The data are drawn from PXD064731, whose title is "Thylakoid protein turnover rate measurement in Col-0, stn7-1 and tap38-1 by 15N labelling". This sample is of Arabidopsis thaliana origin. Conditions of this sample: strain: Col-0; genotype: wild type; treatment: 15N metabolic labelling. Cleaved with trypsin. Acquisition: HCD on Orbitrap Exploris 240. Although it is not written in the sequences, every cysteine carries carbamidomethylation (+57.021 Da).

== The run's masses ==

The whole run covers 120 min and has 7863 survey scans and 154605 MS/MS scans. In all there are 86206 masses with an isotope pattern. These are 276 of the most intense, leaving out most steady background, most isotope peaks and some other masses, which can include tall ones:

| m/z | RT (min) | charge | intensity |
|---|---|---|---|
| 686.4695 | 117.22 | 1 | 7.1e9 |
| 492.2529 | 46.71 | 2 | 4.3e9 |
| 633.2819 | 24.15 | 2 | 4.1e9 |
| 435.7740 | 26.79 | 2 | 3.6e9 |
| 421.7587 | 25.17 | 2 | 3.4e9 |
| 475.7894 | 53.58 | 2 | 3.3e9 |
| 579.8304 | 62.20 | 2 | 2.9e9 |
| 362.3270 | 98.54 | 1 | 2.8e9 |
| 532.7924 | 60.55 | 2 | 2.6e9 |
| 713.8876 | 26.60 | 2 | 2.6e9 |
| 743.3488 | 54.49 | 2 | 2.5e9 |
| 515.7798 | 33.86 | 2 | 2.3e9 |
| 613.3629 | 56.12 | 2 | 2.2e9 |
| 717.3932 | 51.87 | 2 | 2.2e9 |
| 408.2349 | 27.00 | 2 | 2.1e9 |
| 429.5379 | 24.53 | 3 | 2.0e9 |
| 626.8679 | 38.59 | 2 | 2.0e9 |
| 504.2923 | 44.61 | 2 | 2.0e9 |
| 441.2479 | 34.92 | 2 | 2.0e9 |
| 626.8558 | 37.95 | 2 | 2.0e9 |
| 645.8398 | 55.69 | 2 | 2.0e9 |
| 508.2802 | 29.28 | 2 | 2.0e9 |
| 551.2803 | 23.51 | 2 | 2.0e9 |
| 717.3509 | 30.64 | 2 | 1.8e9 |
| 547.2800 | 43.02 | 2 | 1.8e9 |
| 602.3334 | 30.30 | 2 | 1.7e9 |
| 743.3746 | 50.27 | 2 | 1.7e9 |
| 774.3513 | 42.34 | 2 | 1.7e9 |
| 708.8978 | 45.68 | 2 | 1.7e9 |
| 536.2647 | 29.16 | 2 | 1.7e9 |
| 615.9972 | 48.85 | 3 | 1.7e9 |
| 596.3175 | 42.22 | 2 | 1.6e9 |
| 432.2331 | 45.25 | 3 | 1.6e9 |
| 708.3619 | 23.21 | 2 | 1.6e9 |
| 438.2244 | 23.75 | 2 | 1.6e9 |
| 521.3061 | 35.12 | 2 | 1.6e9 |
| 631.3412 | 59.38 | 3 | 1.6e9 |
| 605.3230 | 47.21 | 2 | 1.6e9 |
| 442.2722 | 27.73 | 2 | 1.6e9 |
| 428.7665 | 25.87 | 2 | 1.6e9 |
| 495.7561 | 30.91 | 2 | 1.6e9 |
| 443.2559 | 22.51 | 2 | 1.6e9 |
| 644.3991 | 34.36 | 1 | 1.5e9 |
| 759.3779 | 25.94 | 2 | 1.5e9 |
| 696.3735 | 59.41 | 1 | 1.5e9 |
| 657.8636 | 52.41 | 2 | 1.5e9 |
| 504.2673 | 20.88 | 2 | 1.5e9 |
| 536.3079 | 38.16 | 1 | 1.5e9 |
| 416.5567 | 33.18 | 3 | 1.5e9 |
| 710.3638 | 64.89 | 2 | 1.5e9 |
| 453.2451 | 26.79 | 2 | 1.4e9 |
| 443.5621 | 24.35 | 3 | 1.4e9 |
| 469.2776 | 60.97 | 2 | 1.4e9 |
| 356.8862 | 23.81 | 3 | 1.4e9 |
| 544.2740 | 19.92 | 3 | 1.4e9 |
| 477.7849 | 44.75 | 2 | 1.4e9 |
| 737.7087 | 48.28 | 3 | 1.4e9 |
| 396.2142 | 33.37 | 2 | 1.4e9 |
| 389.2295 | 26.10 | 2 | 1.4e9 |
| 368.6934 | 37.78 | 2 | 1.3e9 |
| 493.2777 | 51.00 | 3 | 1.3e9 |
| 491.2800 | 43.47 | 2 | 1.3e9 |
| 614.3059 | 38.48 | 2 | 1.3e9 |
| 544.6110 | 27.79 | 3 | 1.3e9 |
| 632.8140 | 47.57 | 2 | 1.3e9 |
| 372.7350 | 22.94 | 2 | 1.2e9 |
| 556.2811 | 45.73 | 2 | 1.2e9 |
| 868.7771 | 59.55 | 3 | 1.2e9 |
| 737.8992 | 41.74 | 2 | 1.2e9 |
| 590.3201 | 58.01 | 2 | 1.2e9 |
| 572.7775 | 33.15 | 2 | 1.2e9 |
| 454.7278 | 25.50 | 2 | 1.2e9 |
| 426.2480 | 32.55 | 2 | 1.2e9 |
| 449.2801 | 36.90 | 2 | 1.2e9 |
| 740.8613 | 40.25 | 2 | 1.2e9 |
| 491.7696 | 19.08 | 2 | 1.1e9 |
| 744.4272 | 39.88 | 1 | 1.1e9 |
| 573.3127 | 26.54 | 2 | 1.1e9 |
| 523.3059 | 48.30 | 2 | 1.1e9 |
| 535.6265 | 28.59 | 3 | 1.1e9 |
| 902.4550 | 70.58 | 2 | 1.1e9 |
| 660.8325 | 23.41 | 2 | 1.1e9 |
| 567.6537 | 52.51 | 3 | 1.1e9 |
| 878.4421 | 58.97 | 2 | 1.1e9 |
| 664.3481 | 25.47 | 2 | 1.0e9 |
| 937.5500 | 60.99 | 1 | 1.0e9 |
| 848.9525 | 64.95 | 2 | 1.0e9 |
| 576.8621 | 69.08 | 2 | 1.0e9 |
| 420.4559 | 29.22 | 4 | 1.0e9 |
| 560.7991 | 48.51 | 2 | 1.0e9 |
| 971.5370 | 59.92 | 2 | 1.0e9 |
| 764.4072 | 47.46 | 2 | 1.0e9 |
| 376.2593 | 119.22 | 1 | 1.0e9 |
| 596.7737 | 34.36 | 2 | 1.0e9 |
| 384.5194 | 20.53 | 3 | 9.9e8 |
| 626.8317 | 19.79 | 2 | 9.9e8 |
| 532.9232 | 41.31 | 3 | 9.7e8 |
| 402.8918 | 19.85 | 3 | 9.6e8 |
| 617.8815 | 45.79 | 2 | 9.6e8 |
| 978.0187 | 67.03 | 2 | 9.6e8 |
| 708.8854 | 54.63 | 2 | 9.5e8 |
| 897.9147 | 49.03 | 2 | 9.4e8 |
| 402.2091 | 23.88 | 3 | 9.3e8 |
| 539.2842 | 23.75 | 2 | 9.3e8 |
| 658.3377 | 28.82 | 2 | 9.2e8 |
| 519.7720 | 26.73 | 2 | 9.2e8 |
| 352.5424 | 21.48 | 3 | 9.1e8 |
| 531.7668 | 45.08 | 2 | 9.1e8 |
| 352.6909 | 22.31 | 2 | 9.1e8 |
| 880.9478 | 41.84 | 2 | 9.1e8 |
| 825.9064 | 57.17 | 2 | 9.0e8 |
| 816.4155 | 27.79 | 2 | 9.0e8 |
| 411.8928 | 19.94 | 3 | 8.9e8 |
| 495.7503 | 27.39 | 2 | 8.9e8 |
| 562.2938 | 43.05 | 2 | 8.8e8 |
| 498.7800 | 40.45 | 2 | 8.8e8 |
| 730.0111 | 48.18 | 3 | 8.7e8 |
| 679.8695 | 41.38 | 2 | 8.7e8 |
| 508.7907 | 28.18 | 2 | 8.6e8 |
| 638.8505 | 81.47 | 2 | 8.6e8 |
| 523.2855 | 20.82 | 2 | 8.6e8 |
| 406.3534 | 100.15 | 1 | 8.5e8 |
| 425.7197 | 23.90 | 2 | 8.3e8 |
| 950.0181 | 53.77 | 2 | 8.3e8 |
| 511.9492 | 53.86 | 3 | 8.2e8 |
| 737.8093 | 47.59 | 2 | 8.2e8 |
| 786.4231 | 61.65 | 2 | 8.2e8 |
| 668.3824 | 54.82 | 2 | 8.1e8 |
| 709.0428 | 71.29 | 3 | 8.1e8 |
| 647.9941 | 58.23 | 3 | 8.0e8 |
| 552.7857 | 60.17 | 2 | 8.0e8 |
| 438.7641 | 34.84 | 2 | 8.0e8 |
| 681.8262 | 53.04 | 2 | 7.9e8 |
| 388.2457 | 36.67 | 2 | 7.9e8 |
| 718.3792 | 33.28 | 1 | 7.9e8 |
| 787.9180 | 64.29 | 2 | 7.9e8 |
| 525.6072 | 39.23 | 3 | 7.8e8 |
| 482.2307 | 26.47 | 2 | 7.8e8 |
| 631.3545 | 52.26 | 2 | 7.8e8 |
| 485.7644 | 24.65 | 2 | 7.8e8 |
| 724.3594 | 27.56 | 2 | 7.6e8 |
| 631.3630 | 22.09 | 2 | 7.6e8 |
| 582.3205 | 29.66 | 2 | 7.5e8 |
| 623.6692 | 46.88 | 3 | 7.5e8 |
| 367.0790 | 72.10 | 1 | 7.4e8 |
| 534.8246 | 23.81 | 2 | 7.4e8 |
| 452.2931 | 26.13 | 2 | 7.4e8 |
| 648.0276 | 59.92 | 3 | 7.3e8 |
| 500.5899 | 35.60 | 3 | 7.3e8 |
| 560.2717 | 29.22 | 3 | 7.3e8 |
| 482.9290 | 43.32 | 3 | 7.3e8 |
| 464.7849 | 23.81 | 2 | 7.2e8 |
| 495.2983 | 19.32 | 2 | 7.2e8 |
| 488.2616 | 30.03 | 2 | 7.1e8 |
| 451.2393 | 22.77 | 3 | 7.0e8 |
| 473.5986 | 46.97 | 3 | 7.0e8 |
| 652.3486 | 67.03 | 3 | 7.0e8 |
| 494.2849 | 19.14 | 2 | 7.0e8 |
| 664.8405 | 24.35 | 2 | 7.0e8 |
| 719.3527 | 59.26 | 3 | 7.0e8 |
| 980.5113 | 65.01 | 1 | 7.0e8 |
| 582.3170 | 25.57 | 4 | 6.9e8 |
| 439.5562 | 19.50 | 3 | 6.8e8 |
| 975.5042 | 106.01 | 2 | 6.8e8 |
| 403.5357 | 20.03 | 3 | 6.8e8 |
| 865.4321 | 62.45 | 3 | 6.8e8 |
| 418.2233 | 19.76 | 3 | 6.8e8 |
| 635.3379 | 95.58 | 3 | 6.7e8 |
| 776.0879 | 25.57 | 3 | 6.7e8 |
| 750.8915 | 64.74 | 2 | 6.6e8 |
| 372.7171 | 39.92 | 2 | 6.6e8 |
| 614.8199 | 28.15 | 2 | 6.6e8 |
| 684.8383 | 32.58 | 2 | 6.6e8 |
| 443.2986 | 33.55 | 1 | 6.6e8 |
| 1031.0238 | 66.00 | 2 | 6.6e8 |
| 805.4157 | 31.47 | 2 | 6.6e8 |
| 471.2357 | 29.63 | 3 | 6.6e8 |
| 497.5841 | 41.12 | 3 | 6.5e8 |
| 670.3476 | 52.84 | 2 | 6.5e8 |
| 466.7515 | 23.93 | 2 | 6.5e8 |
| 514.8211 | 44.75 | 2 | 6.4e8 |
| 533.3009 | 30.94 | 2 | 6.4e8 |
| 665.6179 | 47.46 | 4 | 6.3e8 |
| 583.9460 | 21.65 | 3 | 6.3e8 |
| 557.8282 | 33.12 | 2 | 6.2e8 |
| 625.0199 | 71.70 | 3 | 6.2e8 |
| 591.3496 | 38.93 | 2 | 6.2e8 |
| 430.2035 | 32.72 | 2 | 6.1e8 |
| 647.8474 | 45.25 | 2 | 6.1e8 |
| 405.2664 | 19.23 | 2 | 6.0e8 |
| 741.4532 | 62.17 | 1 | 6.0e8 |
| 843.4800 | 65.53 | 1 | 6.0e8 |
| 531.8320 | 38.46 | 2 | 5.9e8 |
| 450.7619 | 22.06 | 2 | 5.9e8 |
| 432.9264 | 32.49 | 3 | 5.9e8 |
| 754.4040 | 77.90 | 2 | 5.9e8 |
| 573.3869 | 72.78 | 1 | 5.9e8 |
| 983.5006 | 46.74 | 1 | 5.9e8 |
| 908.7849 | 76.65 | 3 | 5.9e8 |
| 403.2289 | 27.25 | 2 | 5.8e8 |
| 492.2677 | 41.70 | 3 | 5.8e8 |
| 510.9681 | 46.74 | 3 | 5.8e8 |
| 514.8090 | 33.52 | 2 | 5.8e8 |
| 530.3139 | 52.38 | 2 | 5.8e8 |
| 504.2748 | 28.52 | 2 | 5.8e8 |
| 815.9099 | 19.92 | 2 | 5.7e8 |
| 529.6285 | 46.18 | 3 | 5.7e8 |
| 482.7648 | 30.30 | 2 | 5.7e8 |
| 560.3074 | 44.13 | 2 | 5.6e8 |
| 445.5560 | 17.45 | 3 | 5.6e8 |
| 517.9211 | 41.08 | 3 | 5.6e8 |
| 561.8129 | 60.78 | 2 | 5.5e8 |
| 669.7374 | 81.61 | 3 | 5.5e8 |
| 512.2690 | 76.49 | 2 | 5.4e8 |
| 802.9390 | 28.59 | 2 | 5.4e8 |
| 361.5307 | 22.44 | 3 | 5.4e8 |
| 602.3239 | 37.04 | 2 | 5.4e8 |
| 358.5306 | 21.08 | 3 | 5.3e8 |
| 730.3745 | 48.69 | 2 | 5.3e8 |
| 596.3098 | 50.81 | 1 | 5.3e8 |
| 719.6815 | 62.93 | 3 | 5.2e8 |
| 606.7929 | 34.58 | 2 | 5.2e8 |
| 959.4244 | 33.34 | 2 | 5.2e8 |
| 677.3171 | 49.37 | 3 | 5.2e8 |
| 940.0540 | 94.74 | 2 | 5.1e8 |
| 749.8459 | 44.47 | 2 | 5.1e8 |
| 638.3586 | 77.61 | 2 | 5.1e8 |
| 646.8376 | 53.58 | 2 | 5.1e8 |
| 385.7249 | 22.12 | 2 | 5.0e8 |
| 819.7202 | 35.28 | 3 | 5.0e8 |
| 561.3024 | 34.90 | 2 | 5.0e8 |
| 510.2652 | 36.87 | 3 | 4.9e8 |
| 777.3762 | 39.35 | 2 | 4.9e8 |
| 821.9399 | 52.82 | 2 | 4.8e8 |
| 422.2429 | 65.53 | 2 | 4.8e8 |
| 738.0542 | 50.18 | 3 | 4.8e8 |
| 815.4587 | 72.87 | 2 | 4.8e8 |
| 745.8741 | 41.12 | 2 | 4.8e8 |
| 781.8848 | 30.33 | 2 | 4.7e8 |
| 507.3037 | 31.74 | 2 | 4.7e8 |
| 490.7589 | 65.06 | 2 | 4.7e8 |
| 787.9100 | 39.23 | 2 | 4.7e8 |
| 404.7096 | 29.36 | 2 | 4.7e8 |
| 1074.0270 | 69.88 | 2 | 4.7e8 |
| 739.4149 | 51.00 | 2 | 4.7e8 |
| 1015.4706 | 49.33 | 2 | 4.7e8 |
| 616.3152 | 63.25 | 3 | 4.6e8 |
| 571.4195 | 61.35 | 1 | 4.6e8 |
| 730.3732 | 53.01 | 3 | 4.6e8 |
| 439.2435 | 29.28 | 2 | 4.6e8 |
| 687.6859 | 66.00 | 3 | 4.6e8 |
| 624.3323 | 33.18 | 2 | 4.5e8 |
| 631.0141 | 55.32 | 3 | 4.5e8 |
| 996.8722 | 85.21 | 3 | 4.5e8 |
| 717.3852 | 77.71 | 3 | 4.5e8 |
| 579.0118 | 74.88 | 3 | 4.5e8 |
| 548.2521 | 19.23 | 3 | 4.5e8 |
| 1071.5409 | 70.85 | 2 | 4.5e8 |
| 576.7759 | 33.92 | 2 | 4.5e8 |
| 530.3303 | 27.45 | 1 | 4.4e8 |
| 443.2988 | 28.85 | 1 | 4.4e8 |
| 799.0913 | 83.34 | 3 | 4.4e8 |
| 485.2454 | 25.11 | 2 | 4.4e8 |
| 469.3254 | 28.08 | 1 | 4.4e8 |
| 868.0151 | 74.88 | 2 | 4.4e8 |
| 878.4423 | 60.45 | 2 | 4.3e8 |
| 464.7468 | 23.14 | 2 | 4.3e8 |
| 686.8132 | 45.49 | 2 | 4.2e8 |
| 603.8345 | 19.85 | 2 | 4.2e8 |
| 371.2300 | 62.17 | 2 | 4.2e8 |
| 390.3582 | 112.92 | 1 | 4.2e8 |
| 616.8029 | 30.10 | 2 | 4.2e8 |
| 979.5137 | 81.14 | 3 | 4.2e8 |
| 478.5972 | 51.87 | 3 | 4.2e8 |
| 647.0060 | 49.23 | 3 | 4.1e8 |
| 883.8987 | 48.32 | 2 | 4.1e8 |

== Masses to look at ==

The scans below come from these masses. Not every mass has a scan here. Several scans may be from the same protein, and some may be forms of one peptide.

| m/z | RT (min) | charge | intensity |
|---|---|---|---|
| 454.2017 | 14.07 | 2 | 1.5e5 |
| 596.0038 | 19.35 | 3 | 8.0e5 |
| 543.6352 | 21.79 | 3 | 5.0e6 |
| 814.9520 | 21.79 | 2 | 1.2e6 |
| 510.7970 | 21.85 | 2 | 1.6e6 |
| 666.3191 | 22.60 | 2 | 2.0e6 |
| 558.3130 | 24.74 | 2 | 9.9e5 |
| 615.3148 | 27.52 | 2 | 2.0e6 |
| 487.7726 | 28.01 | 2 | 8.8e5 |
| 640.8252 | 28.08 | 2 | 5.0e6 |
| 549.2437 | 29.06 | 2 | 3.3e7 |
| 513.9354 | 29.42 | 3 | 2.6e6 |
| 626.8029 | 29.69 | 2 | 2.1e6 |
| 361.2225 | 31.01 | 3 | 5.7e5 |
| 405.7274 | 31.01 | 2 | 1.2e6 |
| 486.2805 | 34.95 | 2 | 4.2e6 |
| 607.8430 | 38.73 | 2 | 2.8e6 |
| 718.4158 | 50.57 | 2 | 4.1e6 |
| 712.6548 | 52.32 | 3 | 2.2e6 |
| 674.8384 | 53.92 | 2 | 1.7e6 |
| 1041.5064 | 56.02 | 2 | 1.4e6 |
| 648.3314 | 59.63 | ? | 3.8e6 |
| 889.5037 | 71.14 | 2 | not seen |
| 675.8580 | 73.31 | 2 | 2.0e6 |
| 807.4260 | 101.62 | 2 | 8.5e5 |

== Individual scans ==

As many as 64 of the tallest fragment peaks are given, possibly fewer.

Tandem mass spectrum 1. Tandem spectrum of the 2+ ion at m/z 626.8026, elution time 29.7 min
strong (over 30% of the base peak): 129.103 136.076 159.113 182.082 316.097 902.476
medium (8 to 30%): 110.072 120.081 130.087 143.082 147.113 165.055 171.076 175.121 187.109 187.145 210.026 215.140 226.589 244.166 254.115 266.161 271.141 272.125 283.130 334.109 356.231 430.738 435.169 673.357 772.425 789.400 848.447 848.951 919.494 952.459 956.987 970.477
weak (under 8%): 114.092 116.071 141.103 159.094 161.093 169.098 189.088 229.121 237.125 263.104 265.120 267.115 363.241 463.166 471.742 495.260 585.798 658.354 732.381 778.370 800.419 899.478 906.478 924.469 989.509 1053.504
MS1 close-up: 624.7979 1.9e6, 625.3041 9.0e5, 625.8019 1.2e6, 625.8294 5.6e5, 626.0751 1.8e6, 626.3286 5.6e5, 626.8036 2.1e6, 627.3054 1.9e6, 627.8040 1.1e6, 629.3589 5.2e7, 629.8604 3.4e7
Identified fragments:
- 182.082: y1
- 283.130: y2
- 673.357: y5
- 772.425: y6
- 919.494: y7
- 334.109: b3
- 970.477: b8
- 265.120: y2-H2O
- 902.476: y7-NH3
- 316.097: b3-H2O
- 463.166: b4-H2O
- 732.381: b6-H2O
- 789.400: b7-H2O
- 906.478: b8-CH4SO
- 952.459: b8-H2O
- 1053.504: b9-H2O
- 120.081: imm(F)
- 136.076: imm(Y)
ID: EGM(+15.99)FVK(+42.05)GYTY
Match confidence: good, 90%

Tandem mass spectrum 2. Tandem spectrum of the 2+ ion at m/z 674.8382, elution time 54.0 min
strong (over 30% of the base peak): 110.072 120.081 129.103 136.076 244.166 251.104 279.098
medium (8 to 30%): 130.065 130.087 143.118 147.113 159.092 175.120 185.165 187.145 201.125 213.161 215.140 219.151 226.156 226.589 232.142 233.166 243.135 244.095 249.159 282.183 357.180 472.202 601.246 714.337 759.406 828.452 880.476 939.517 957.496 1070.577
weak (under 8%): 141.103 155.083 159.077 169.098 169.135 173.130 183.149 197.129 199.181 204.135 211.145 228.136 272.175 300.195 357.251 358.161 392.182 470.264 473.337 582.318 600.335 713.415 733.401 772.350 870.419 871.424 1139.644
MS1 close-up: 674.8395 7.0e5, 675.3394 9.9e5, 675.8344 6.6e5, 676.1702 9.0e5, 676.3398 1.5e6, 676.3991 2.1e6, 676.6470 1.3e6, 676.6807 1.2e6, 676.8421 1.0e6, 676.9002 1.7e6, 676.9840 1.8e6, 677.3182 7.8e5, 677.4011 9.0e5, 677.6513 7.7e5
Identified fragments:
- 147.113: y1
- 244.166: y2
- 357.251: y3
- 600.335: y5
- 713.415: y6
- 828.452: y7
- 957.496: y8
- 1070.577: y9
- 279.098: b2
- 392.182: b3
- 129.103: y1-H2O
- 130.087: y1-NH3
- 226.156: y2-H2O
- 251.104: a2
- 357.180: internal INE
- 358.161: internal LED
- 470.264: internal INEI
- 472.202: internal EDIN
- 136.076: imm(Y)
ID: DYLEDINEIPK
Match confidence: firm, 99%

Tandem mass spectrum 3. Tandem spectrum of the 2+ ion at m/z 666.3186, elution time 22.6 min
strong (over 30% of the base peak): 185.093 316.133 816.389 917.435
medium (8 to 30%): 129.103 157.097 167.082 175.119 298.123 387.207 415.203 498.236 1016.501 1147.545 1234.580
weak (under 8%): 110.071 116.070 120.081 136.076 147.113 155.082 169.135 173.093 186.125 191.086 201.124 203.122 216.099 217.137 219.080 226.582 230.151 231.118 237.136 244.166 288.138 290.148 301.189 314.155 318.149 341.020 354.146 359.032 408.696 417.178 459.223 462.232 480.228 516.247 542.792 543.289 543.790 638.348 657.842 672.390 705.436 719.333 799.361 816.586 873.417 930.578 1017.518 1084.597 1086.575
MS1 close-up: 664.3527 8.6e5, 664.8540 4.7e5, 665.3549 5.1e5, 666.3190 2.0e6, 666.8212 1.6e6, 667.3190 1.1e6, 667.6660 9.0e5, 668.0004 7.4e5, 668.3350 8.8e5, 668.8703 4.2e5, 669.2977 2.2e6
Identified fragments:
- 175.119: y1
- 290.148: y2
- 462.232: y4
- 719.333: y7
- 816.389: y8
- 408.696: y8^2+
- 917.435: y9
- 459.223: y9^2+
- 1016.501: y10
- 1147.545: y11
- 1234.580: y12
- 185.093: b2
- 316.133: b3
- 415.203: b4
- 516.247: b5
- 799.361: y8-NH3
- 167.082: b2-H2O
- 298.123: b3-H2O
- 498.236: b5-H2O
- 157.097: a2
- 288.138: a3
- 387.207: a4
- 155.082: internal PG
- 173.093: internal AT
- 191.086: internal SM-CO
- 201.124: internal VT
- 203.122: internal MV-CO
- 219.080: internal SM
- 231.118: internal MV
- 318.149: internal SMV
ID: PSMVTPGAEATDR
Match confidence: firm, 99%

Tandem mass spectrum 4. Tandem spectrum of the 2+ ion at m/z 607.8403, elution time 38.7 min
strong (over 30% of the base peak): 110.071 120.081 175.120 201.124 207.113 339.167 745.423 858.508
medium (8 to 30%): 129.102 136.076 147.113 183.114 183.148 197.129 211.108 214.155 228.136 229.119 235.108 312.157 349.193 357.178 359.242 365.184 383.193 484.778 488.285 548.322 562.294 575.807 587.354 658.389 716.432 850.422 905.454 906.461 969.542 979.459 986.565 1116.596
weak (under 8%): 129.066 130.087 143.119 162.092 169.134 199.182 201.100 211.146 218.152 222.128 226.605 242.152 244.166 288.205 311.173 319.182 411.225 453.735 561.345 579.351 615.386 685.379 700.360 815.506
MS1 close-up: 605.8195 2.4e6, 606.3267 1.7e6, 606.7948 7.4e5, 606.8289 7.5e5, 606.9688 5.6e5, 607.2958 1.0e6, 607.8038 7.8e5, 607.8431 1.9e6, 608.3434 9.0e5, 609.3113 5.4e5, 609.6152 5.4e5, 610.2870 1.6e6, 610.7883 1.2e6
Identified fragments:
- 175.120: y1
- 288.205: y2
- 359.242: y3
- 488.285: y4
- 587.354: y5
- 658.389: y6
- 745.423: y7
- 858.508: y8
- 986.565: y9
- 229.119: b2
- 357.178: b3
- 969.542: y9-NH3
- 484.778: y9-H2O^2+
- 211.108: b2-H2O
- 339.167: b3-H2O
- 201.124: a2
- 214.155: internal QI-CO
- 228.136: internal VQ
- 242.152: internal QI
ID: EVQISAVEAIR
Match confidence: firm, 99%

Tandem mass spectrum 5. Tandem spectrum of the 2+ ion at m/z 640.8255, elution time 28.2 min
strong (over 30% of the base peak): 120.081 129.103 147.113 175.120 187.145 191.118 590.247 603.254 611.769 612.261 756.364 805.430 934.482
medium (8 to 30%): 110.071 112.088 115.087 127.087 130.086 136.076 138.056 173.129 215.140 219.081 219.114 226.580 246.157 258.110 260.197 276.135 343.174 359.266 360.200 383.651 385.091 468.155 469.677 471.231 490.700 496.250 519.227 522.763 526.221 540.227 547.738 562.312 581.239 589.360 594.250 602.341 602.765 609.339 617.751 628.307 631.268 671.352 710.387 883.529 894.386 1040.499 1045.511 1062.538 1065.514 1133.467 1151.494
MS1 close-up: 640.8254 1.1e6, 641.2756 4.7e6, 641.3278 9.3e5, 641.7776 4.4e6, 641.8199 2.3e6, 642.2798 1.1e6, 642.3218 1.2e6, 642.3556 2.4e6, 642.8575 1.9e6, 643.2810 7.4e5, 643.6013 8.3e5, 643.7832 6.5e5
Identified fragments:
- 147.113: y1
- 260.197: y2
- 359.266: y3
- 589.360: y5
- 805.430: y7
- 934.482: y8
- 1062.538: y9
- 219.114: b2
- 129.103: y1-H2O
- 130.086: y1-NH3
- 1045.511: y9-NH3
- 522.763: y9-H2O^2+
- 191.118: a2
- 120.081: imm(F)
ID: AFQESETEVLK
Match confidence: firm, 99%
Likely co-fragmented peptide: ELDNTTLYASR/2 at m/z 641.82, with y1 175.120, y4 496.250, y5 609.339, y6 710.387, y9 1040.499

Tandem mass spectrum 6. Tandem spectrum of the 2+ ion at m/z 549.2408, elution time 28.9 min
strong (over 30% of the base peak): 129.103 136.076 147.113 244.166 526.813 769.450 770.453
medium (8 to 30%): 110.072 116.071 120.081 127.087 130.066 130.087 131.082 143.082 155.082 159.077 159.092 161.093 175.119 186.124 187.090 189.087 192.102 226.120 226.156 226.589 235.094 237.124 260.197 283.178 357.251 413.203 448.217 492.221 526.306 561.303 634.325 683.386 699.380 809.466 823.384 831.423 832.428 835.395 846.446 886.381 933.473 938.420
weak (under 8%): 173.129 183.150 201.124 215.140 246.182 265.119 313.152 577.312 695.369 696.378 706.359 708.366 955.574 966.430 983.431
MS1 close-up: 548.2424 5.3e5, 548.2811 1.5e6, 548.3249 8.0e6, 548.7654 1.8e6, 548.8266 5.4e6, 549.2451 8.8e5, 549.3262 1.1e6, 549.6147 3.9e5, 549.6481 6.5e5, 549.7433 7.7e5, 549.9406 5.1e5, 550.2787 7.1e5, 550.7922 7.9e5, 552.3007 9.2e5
Identified fragments:
- 577.312: y5
- 706.359: y6
- 835.395: y7
- 966.430: y8
- 235.094: a2
- 120.081: imm(F)
ID: MMEEASRPF
Match confidence: good, 90%

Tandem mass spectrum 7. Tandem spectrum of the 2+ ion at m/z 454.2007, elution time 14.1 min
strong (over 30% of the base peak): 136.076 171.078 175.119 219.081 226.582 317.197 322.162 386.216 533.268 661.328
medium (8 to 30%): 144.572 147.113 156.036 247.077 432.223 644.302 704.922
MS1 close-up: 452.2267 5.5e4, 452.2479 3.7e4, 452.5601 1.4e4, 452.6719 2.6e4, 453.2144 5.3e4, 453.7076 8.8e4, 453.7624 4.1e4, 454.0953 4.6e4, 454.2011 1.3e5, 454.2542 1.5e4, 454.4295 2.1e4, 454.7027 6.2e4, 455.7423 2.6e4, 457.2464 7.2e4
Identified fragments:
- 175.119: y1
- 317.197: y3
- 432.223: y4
- 533.268: y5
- 661.328: y6
- 247.077: b2
- 644.302: y6-NH3
- 322.162: y6-H2O^2+
- 219.081: a2
ID: DMQTDAAR
Match confidence: firm, 99%

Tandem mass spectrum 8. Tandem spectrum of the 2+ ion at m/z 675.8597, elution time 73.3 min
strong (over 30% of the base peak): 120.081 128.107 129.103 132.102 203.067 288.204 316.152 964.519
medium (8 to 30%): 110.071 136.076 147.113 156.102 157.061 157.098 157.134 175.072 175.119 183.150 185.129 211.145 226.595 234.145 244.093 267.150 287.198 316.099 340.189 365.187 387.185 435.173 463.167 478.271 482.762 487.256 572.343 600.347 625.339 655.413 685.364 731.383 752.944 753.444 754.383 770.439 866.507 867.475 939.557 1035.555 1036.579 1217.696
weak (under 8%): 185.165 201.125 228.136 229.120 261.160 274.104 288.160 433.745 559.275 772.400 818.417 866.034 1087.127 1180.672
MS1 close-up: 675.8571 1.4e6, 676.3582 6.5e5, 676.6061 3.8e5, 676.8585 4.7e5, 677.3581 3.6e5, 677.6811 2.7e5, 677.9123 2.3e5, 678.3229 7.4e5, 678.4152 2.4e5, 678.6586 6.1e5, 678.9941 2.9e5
Identified fragments:
- 147.113: y1
- 234.145: y2
- 365.187: y3
- 478.271: y4
- 625.339: y5
- 754.383: y6
- 867.475: y7
- 964.519: y8
- 482.762: y8^2+
- 1035.555: y9
- 203.067: b2
- 316.152: b3
- 387.185: b4
- 129.103: y1-H2O
- 175.072: a2
- 288.160: a3
- 340.189: internal PLE
- 487.256: internal PLEF
- 731.383: internal PLEFLM
- 120.081: imm(F)
ID: SDLAPLEFLMSK
Match confidence: firm, 99%

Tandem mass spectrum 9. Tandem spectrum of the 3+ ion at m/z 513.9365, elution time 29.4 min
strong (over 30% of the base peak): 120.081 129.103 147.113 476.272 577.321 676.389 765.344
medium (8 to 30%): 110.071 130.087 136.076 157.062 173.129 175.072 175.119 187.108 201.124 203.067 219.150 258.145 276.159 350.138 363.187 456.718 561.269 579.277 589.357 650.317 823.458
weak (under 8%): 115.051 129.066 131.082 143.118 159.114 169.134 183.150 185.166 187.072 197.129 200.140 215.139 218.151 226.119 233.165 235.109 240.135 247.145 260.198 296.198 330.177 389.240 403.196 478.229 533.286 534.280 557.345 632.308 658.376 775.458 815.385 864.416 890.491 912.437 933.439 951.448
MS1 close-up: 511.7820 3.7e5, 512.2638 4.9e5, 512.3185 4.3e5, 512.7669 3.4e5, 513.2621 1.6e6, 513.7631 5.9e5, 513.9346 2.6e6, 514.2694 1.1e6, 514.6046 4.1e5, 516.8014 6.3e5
Identified fragments:
- 147.113: y1
- 276.159: y2
- 389.240: y3
- 476.272: y4
- 589.357: y5
- 676.389: y6
- 775.458: y7
- 890.491: y8
- 478.229: b4
- 579.277: b5
- 650.317: b6
- 765.344: b7
- 864.416: b8
- 951.448: b9
- 129.103: y1-H2O
- 130.087: y1-NH3
- 258.145: y2-H2O
- 658.376: y6-H2O
- 561.269: b5-H2O
- 632.308: b6-H2O
- 933.439: b9-H2O
- 136.076: imm(Y)
ID: KGYETADVSISLEK
Match confidence: firm, 99%
Likely co-fragmented peptide: SDFVTLSEK/2 at m/z 513.26, with b2 203.067, b3 350.138, y3 363.187, y5 577.321, y7 823.458

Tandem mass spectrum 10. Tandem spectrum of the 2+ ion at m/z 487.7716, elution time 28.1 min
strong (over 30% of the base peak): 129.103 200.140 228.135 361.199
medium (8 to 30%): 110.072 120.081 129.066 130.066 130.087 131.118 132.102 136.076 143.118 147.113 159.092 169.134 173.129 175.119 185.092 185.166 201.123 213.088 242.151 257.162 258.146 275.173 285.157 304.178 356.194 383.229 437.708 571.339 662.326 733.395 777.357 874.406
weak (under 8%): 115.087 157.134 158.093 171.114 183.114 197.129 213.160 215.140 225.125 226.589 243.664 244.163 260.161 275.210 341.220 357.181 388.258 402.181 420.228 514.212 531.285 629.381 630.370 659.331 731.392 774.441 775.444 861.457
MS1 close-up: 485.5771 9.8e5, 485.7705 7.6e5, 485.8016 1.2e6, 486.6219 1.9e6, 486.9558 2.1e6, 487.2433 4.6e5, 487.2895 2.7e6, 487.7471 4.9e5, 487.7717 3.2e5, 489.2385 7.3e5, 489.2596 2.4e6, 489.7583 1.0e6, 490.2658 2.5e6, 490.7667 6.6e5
Identified fragments:
- 147.113: y1
- 420.228: y4
- 733.395: y7
- 861.457: y8
- 242.151: b2
- 357.181: b3
- 129.103: y1-H2O
- 130.087: y1-NH3
- 225.125: b2-NH3
ID: LQDVVAAMK
Match confidence: good, 90%

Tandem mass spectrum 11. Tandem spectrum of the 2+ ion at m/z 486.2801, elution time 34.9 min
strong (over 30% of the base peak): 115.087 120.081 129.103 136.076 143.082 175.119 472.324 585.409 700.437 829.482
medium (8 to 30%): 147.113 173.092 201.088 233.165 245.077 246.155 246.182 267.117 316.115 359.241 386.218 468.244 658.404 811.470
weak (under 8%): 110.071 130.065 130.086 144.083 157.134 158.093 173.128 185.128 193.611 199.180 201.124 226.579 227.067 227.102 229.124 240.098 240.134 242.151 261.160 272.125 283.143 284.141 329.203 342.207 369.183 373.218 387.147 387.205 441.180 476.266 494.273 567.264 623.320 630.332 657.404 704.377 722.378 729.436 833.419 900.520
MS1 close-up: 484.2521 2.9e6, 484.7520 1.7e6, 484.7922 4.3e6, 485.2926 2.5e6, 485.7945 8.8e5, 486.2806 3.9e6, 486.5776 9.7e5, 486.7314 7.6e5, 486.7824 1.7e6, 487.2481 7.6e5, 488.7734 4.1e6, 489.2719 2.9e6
Identified fragments:
- 175.119: y1
- 246.155: y2
- 359.241: y3
- 472.324: y4
- 585.409: y5
- 700.437: y6
- 829.482: y7
- 900.520: y8
- 143.082: b2
- 272.125: b3
- 387.147: b4
- 158.093: y1-NH3
- 811.470: y7-H2O
- 115.087: a2
- 157.134: internal LA-CO
- 173.092: internal AQ(+0.98)-CO
- 185.128: internal LA
- 201.088: internal AQ(+0.98)
- 245.077: internal Q(+0.98)D
- 316.115: internal AQ(+0.98)D
- 144.083: b2 iso1
ID: AAQ(+0.98)DILLAR
Match confidence: firm, 99%

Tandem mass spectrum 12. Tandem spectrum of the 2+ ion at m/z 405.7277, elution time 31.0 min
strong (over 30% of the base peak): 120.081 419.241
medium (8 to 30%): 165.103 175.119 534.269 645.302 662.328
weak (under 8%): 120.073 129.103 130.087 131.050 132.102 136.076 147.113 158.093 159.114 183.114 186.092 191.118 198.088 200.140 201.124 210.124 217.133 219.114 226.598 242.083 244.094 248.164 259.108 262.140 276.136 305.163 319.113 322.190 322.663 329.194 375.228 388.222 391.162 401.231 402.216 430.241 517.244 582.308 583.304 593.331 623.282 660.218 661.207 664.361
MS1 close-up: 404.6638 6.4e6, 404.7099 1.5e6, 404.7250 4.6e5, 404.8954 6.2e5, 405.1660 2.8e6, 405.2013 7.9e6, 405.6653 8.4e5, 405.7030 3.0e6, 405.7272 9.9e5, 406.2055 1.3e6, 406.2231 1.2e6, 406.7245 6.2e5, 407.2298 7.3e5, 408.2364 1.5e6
Identified fragments: none
ID: unknown

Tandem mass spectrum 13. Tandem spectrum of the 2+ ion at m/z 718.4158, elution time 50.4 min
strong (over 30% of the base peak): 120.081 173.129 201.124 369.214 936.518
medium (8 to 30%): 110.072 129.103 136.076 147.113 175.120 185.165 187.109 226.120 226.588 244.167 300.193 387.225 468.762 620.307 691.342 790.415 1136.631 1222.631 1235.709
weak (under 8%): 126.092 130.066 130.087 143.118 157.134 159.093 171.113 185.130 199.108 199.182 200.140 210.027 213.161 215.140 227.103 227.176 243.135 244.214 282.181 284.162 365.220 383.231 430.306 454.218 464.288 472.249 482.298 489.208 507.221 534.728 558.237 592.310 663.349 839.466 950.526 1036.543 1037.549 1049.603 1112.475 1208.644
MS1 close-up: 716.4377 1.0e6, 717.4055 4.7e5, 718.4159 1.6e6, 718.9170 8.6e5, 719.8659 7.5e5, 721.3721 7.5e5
Identified fragments:
- 147.113: y1
- 430.306: y4
- 839.466: y9
- 936.518: y10
- 468.762: y10^2+
- 1049.603: y11
- 1136.631: y12
- 1235.709: y13
- 201.124: b2
- 300.193: b3
- 387.225: b4
- 129.103: y1-H2O
- 130.087: y1-NH3
- 282.181: b3-H2O
- 369.214: b4-H2O
- 482.298: b5-H2O
- 173.129: a2
- 143.118: internal AV-CO
- 157.134: internal AL-CO
- 171.113: internal AV
- 185.130: internal AL
- 187.109: internal VS
- 507.221: internal PN(-17.03)GPSA
ID: TVVSIPN(-17.03)GPSALAVK
Match confidence: fair, 70%

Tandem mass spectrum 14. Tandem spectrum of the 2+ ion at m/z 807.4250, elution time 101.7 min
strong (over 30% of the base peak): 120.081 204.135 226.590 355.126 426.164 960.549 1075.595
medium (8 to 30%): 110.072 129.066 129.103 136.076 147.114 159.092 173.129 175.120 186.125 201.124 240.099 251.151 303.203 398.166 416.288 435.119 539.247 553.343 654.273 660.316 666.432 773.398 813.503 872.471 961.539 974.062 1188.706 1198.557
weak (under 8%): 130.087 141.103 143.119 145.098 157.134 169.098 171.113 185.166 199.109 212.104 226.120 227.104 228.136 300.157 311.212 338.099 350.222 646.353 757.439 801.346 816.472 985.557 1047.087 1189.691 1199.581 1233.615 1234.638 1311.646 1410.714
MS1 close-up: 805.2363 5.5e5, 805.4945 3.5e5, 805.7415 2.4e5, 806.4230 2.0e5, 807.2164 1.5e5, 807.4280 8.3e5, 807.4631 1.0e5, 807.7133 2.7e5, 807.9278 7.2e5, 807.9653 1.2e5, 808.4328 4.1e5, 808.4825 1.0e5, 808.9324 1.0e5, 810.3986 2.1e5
Identified fragments:
- 147.114: y1
- 204.135: y2
- 303.203: y3
- 416.288: y4
- 553.343: y5
- 666.432: y6
- 813.503: y7
- 1075.595: y9
- 240.099: b2
- 355.126: b3
- 426.164: b4
- 539.247: b5
- 654.273: b6
- 801.346: b7
- 1198.557: b10
- 1311.646: b11
- 1410.714: b12
- 129.103: y1-H2O
- 130.087: y1-NH3
- 186.125: y2-H2O
- 338.099: b3-NH3
- 212.104: a2
- 398.166: a4
- 251.151: internal LH
- 300.157: internal DAL
- 350.222: internal HLV
- 110.072: imm(H)
- 120.081: imm(F)
ID: (-17.03)-QQDALDFFLHLVGK
Match confidence: firm, 99%

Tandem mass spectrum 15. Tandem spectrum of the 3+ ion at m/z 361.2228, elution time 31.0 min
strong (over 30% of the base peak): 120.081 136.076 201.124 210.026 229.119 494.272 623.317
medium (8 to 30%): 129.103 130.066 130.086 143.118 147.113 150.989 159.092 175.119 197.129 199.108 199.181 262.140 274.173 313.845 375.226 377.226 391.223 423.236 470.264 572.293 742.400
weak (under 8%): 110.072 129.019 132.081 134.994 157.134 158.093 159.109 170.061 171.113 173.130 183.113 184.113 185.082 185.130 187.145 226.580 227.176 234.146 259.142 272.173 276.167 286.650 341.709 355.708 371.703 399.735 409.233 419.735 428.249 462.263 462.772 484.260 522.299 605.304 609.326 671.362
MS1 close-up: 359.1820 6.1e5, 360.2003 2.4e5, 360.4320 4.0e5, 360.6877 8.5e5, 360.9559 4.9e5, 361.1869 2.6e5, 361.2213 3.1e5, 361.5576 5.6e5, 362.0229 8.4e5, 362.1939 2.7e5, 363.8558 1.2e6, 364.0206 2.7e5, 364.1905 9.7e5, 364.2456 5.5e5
Identified fragments:
- 175.119: y1
- 272.173: y2
- 409.233: y3
- 572.293: y4
- 286.650: y4^2+
- 671.362: y5
- 742.400: y6
- 371.703: y6^2+
- 428.249: y7^2+
- 227.176: b2
- 158.093: y1-NH3
- 391.223: y3-H2O
- 419.735: y7-NH3^2+
- 199.181: a2
- 110.072: imm(H)
- 136.076: imm(Y)
ID: LLLAVYHPR
Match confidence: firm, 99%

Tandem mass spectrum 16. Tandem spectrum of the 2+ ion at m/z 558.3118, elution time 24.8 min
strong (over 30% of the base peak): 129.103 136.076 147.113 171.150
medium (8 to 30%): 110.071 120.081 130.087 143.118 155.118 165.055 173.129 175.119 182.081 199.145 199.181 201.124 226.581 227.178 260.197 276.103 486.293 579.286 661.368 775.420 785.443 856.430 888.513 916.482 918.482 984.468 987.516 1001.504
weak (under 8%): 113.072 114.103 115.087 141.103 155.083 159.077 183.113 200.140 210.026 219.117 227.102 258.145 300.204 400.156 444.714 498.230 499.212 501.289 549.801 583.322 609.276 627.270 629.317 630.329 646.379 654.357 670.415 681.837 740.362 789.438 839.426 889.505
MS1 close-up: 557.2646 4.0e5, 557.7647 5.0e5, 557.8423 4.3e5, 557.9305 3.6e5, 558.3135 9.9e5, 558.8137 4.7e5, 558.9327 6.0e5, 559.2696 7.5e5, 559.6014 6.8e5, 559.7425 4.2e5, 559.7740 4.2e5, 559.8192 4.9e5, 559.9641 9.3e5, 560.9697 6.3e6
Identified fragments:
- 147.113: y1
- 260.197: y2
- 486.293: y4
- 670.415: y6
- 785.443: y7
- 916.482: y8
- 987.516: y9
- 200.140: b2
- 630.329: b6
- 856.430: b8
- 129.103: y1-H2O
- 130.087: y1-NH3
- 183.113: b2-NH3
- 549.801: parent-NH3^2+
ID: KAMDIAPELK
Match confidence: firm, 99%

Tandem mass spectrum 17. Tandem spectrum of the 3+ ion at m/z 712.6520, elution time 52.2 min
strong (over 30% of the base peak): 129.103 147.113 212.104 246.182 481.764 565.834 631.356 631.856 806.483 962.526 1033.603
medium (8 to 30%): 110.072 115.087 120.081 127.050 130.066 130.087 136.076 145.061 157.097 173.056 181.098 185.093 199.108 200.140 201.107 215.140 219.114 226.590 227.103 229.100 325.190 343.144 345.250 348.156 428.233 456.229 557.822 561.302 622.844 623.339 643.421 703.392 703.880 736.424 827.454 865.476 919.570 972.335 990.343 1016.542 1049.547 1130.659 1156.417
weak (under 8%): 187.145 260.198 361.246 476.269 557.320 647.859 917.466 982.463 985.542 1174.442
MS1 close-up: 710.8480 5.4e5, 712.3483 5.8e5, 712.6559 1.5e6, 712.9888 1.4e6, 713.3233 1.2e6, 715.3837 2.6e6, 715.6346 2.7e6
Identified fragments:
- 147.113: y1
- 260.198: y2
- 361.246: y3
- 476.269: y4
- 623.339: y5
- 736.424: y6
- 865.476: y7
- 962.526: y8
- 481.764: y8^2+
- 1049.547: y9
- 982.463: y17^2+
- 173.056: b2
- 990.343: b9
- 1174.442: b11
- 129.103: y1-H2O
- 130.087: y1-NH3
- 972.335: b9-H2O
- 1156.417: b11-H2O
- 145.061: a2
- 110.072: imm(H)
- 120.081: imm(F)
ID: GDDDSFHSEPSPELFDTLK
Match confidence: tentative, 50%
Not ruled out: GDDDSFHSEPSPELFDTIK (tentative, 50%)
The I/L forms fit the peaks equally well.

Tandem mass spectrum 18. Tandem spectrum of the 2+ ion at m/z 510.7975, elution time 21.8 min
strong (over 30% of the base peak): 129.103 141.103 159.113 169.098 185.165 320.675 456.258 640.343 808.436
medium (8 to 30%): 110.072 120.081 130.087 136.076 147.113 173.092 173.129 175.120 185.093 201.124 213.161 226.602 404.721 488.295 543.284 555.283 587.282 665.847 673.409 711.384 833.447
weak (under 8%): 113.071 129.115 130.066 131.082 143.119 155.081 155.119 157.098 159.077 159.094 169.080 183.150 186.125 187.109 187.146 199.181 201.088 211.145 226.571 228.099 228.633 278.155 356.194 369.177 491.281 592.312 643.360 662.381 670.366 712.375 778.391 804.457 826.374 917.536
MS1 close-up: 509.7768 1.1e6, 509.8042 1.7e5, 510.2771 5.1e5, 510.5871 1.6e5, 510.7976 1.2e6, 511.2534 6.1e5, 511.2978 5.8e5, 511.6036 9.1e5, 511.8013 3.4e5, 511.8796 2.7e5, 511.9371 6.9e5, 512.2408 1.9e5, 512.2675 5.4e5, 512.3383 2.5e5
Identified fragments:
- 175.120: y1
- 456.258: y4
- 543.284: y5
- 640.343: y6
- 320.675: y6^2+
- 711.384: y7
- 356.194: y7^2+
- 808.436: y8
- 404.721: y8^2+
- 213.161: b2
- 662.381: b7
- 185.165: a2
- 141.103: internal PA-CO
- 157.098: internal PS-CO
- 169.098: internal PA
- 183.150: internal IP-CO
- 185.093: internal PS
- 211.145: internal IP
- 369.177: internal PSPS
- 129.115: imm(R)
ID: VIPAPSPSPR
Match confidence: firm, 99%

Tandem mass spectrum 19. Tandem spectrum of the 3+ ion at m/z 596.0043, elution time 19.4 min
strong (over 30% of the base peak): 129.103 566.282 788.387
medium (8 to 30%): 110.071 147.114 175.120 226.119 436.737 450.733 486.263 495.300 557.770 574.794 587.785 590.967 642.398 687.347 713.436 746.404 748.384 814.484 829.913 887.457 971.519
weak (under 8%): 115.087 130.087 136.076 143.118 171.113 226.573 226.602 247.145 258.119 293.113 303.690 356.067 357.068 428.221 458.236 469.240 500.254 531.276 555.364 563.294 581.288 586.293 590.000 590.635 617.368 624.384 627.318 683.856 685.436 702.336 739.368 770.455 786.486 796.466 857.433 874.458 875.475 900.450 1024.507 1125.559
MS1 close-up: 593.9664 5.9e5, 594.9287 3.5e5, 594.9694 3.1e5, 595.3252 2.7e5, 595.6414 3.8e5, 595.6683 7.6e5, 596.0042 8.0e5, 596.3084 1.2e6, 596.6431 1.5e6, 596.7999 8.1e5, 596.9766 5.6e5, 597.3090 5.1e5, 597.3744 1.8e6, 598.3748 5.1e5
Identified fragments:
- 147.114: y1
- 617.368: y5
- 746.404: y6
- 874.458: y7
- 971.519: y8
- 486.263: y8^2+
- 555.364: b5
- 642.398: b6
- 713.436: b7
- 814.484: b8
- 129.103: y1-H2O
- 130.087: y1-NH3
- 857.433: y7-NH3
- 563.294: y10-H2O^2+
- 624.384: b6-H2O
- 796.466: b8-H2O
- 685.436: a7
- 786.486: a8
- 590.000: parent-NH3^3+
ID: RLVVSSATPQEVENKK as its M+1 isotope
Match confidence: firm, 99%

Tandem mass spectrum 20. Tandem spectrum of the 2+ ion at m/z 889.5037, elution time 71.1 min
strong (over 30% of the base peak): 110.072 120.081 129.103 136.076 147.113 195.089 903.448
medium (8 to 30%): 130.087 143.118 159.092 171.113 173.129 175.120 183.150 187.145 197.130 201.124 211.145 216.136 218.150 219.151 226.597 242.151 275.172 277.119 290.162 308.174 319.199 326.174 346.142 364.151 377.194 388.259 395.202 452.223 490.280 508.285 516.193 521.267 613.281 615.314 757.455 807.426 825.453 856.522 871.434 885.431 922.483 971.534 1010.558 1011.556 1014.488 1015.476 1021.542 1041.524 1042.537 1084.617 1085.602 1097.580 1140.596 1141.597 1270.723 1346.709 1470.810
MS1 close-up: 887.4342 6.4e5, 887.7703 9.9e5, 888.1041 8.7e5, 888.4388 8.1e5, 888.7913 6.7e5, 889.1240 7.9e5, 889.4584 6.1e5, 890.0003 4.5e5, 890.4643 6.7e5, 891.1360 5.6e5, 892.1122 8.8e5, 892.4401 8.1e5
Identified fragments:
- 147.113: y1
- 218.150: y2
- 319.199: y3
- 757.455: y7
- 856.522: y8
- 971.534: y9
- 1084.617: y10
- 1270.723: y11
- 1470.810: y13
- 195.089: b2
- 308.174: b3
- 395.202: b4
- 508.285: b5
- 922.483: b8
- 1021.542: b9
- 1346.709: b12
- 129.103: y1-H2O
- 130.087: y1-NH3
- 201.124: y2-NH3
- 290.162: b3-H2O
- 377.194: b4-H2O
- 490.280: b5-H2O
- 807.426: b15-H2O^2+
- 326.174: internal PLD
- 110.072: imm(H)
- 159.092: imm(W)
ID: HGISIWIDVPLDITAK
Match confidence: firm, 99%

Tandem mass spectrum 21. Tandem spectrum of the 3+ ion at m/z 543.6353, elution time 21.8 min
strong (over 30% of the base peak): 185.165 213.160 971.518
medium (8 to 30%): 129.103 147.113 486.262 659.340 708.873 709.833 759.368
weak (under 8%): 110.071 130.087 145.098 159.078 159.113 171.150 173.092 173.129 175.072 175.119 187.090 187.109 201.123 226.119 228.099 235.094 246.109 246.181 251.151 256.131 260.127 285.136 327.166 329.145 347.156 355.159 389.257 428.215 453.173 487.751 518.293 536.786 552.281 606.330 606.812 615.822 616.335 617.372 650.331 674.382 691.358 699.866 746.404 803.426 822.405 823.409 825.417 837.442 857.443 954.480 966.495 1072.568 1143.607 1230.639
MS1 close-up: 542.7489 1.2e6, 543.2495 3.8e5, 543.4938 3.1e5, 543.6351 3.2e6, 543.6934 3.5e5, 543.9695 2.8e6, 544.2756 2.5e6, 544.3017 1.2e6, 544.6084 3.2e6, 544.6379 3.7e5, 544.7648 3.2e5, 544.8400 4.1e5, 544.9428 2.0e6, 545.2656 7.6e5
Identified fragments:
- 147.113: y1
- 389.257: y3
- 518.293: y4
- 617.372: y5
- 746.404: y6
- 971.518: y8
- 486.262: y8^2+
- 1072.568: y9
- 536.786: y9^2+
- 1143.607: y10
- 1230.639: y11
- 615.822: y11^2+
- 659.340: y12^2+
- 708.873: y13^2+
- 213.160: b2
- 129.103: y1-H2O
- 130.087: y1-NH3
- 857.443: y7-NH3
- 606.812: y11-H2O^2+
- 650.331: y12-H2O^2+
- 699.866: y13-H2O^2+
- 185.165: a2
- 145.098: internal AT-CO
- 159.078: internal SA
- 159.113: internal VS-CO
- 173.092: internal AT
- 175.072: internal SS
- 187.109: internal VS
- 226.119: internal PQ
- 228.099: internal SSA-H2O
- 246.109: internal SSA
- 260.127: internal SAT
- 327.166: internal TPQ
- 347.156: internal SSAT
ID: LVVSSATPQEVENKK
Match confidence: firm, 99%

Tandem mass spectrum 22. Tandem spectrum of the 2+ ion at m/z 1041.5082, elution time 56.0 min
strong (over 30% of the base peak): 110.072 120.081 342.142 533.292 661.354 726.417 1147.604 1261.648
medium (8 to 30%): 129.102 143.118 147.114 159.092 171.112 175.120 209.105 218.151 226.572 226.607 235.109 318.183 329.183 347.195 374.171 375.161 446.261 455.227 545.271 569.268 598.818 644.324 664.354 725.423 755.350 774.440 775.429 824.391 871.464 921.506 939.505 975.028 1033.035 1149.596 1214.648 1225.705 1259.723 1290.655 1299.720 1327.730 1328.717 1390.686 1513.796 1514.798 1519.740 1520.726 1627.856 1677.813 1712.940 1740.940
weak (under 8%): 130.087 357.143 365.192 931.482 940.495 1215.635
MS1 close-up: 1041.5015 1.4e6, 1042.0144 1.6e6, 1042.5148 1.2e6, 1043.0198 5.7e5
Identified fragments:
- 147.114: y1
- 218.151: y2
- 347.195: y3
- 1147.604: b11
- 1390.686: b14
- 1519.740: b15
- 129.102: y1-H2O
- 130.087: y1-NH3
- 329.183: y3-H2O
ID: ANSLAQLGKYTGEGESEEAK
Match confidence: tentative, 45%

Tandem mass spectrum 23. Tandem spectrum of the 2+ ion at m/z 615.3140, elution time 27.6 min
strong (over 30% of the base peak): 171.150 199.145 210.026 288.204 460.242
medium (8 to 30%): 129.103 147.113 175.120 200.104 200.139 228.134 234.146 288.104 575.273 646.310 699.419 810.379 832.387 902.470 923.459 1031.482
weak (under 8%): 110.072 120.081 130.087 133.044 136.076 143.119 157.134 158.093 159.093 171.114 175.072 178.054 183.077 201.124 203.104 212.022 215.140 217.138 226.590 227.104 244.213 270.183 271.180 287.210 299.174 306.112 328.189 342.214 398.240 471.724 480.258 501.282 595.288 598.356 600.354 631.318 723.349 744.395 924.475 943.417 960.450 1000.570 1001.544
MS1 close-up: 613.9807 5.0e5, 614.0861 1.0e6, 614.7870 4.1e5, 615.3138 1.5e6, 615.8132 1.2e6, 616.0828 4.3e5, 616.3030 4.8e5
Identified fragments:
- 147.113: y1
- 234.146: y2
- 460.242: y4
- 575.273: y5
- 646.310: y6
- 832.387: y7
- 960.450: y8
- 1031.482: y9
- 199.145: b2
- 270.183: b3
- 398.240: b4
- 129.103: y1-H2O
- 130.087: y1-NH3
- 943.417: y8-NH3
- 471.724: y8-H2O^2+
- 171.150: a2
- 299.174: internal VAQ
- 159.093: imm(W)
ID: VVAQWADPESK
Match confidence: firm, 99%

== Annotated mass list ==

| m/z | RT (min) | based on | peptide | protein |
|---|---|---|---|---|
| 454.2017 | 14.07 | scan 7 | DMQTDAAR | TMN9 |
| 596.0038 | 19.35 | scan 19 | RLVVSSATPQEVENKK as its M+1 isotope | TMN9 |
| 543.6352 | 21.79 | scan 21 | LVVSSATPQEVENKK | TMN9 |
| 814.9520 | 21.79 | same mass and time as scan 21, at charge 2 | LVVSSATPQEVENKK | TMN9 |
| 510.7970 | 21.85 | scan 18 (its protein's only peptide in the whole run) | VIPAPSPSPR | CCR4-1 (or a close relative) (rests on one peptide) |
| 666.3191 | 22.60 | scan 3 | PSMVTPGAEATDR | FBA1 |
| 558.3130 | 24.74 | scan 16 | KAMDIAPELK | SKL1 |
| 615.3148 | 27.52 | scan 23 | VVAQWADPESK | DJC76 |
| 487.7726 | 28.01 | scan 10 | LQDVVAAMK | DJC76 |
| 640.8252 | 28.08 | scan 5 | AFQESETEVLK | SKL1 |
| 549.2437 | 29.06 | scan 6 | MMEEASRPF | SKL1 |
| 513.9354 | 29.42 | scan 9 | KGYETADVSISLEK | SKL1 |
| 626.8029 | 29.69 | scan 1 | EGM(+15.99)FVK(+42.05)GYTY | FBA1 (or a close relative) |
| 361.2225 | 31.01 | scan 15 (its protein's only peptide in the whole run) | LLLAVYHPR | hypothetical protein (A0A7G2E1J7) (rests on one peptide) |
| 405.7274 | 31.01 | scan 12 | not assigned | - |
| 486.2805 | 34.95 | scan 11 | AAQ(+0.98)DILLAR | FBA1 |
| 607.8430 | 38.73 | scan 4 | EVQISAVEAIR | DJC76 |
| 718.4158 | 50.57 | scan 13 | TVVSIPN(-17.03)GPSALAVK (uncertain) | FBA1 (or a close relative), if the peptide is right |
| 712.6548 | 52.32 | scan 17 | GDDDSFHSEPSPELFDTLK (I or L uncertain) | SKL1 |
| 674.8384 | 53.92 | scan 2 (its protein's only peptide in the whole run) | DYLEDINEIPK | SQS1 (rests on one peptide) |
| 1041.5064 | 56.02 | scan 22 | ANSLAQLGKYTGEGESEEAK (only a guess) | FBA1 (or a close relative), if the peptide is right |
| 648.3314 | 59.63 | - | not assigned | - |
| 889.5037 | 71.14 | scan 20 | HGISIWIDVPLDITAK | SKL1 |
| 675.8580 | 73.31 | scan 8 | SDLAPLEFLMSK | DJC76 |
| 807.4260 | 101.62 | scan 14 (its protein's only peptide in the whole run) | (-17.03)-QQDALDFFLHLVGK | UBP14 (rests on one peptide) |

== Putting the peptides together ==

- Scans 1, 3 and 11: 3 peptides of Fructose-bisphosphate aldolase 1, chloroplastic (FBA1, Q9SJU4). These scans cover residues 269-281, 359-367 and 390-399 of its 399 residues. 1 of the peptides could also come from a close relative. Scans 13 and 22 may belong here too.
- Scans 4, 8, 10 and 23: 4 peptides of Chaperone protein dnaJ C76, chloroplastic (DJC76, Q9FMX6). These scans cover residues 173-183, 202-213, 260-270 and 311-319 of its 465 residues.
- Scans 5, 6, 9, 16, 17 and 20: 6 peptides of Probable inactive shikimate kinase like 1, chloroplastic (SKL1, Q9LW20). These scans cover residues 79-88, 144-154, 182-216, 224-237 and 272-280 of its 280 residues.
- Scans 7, 19 and 21: 3 peptides of Transmembrane 9 superfamily member 9 (TMN9, Q9C5N2). These scans cover residues 192-199 and 233-248 of its 644 residues.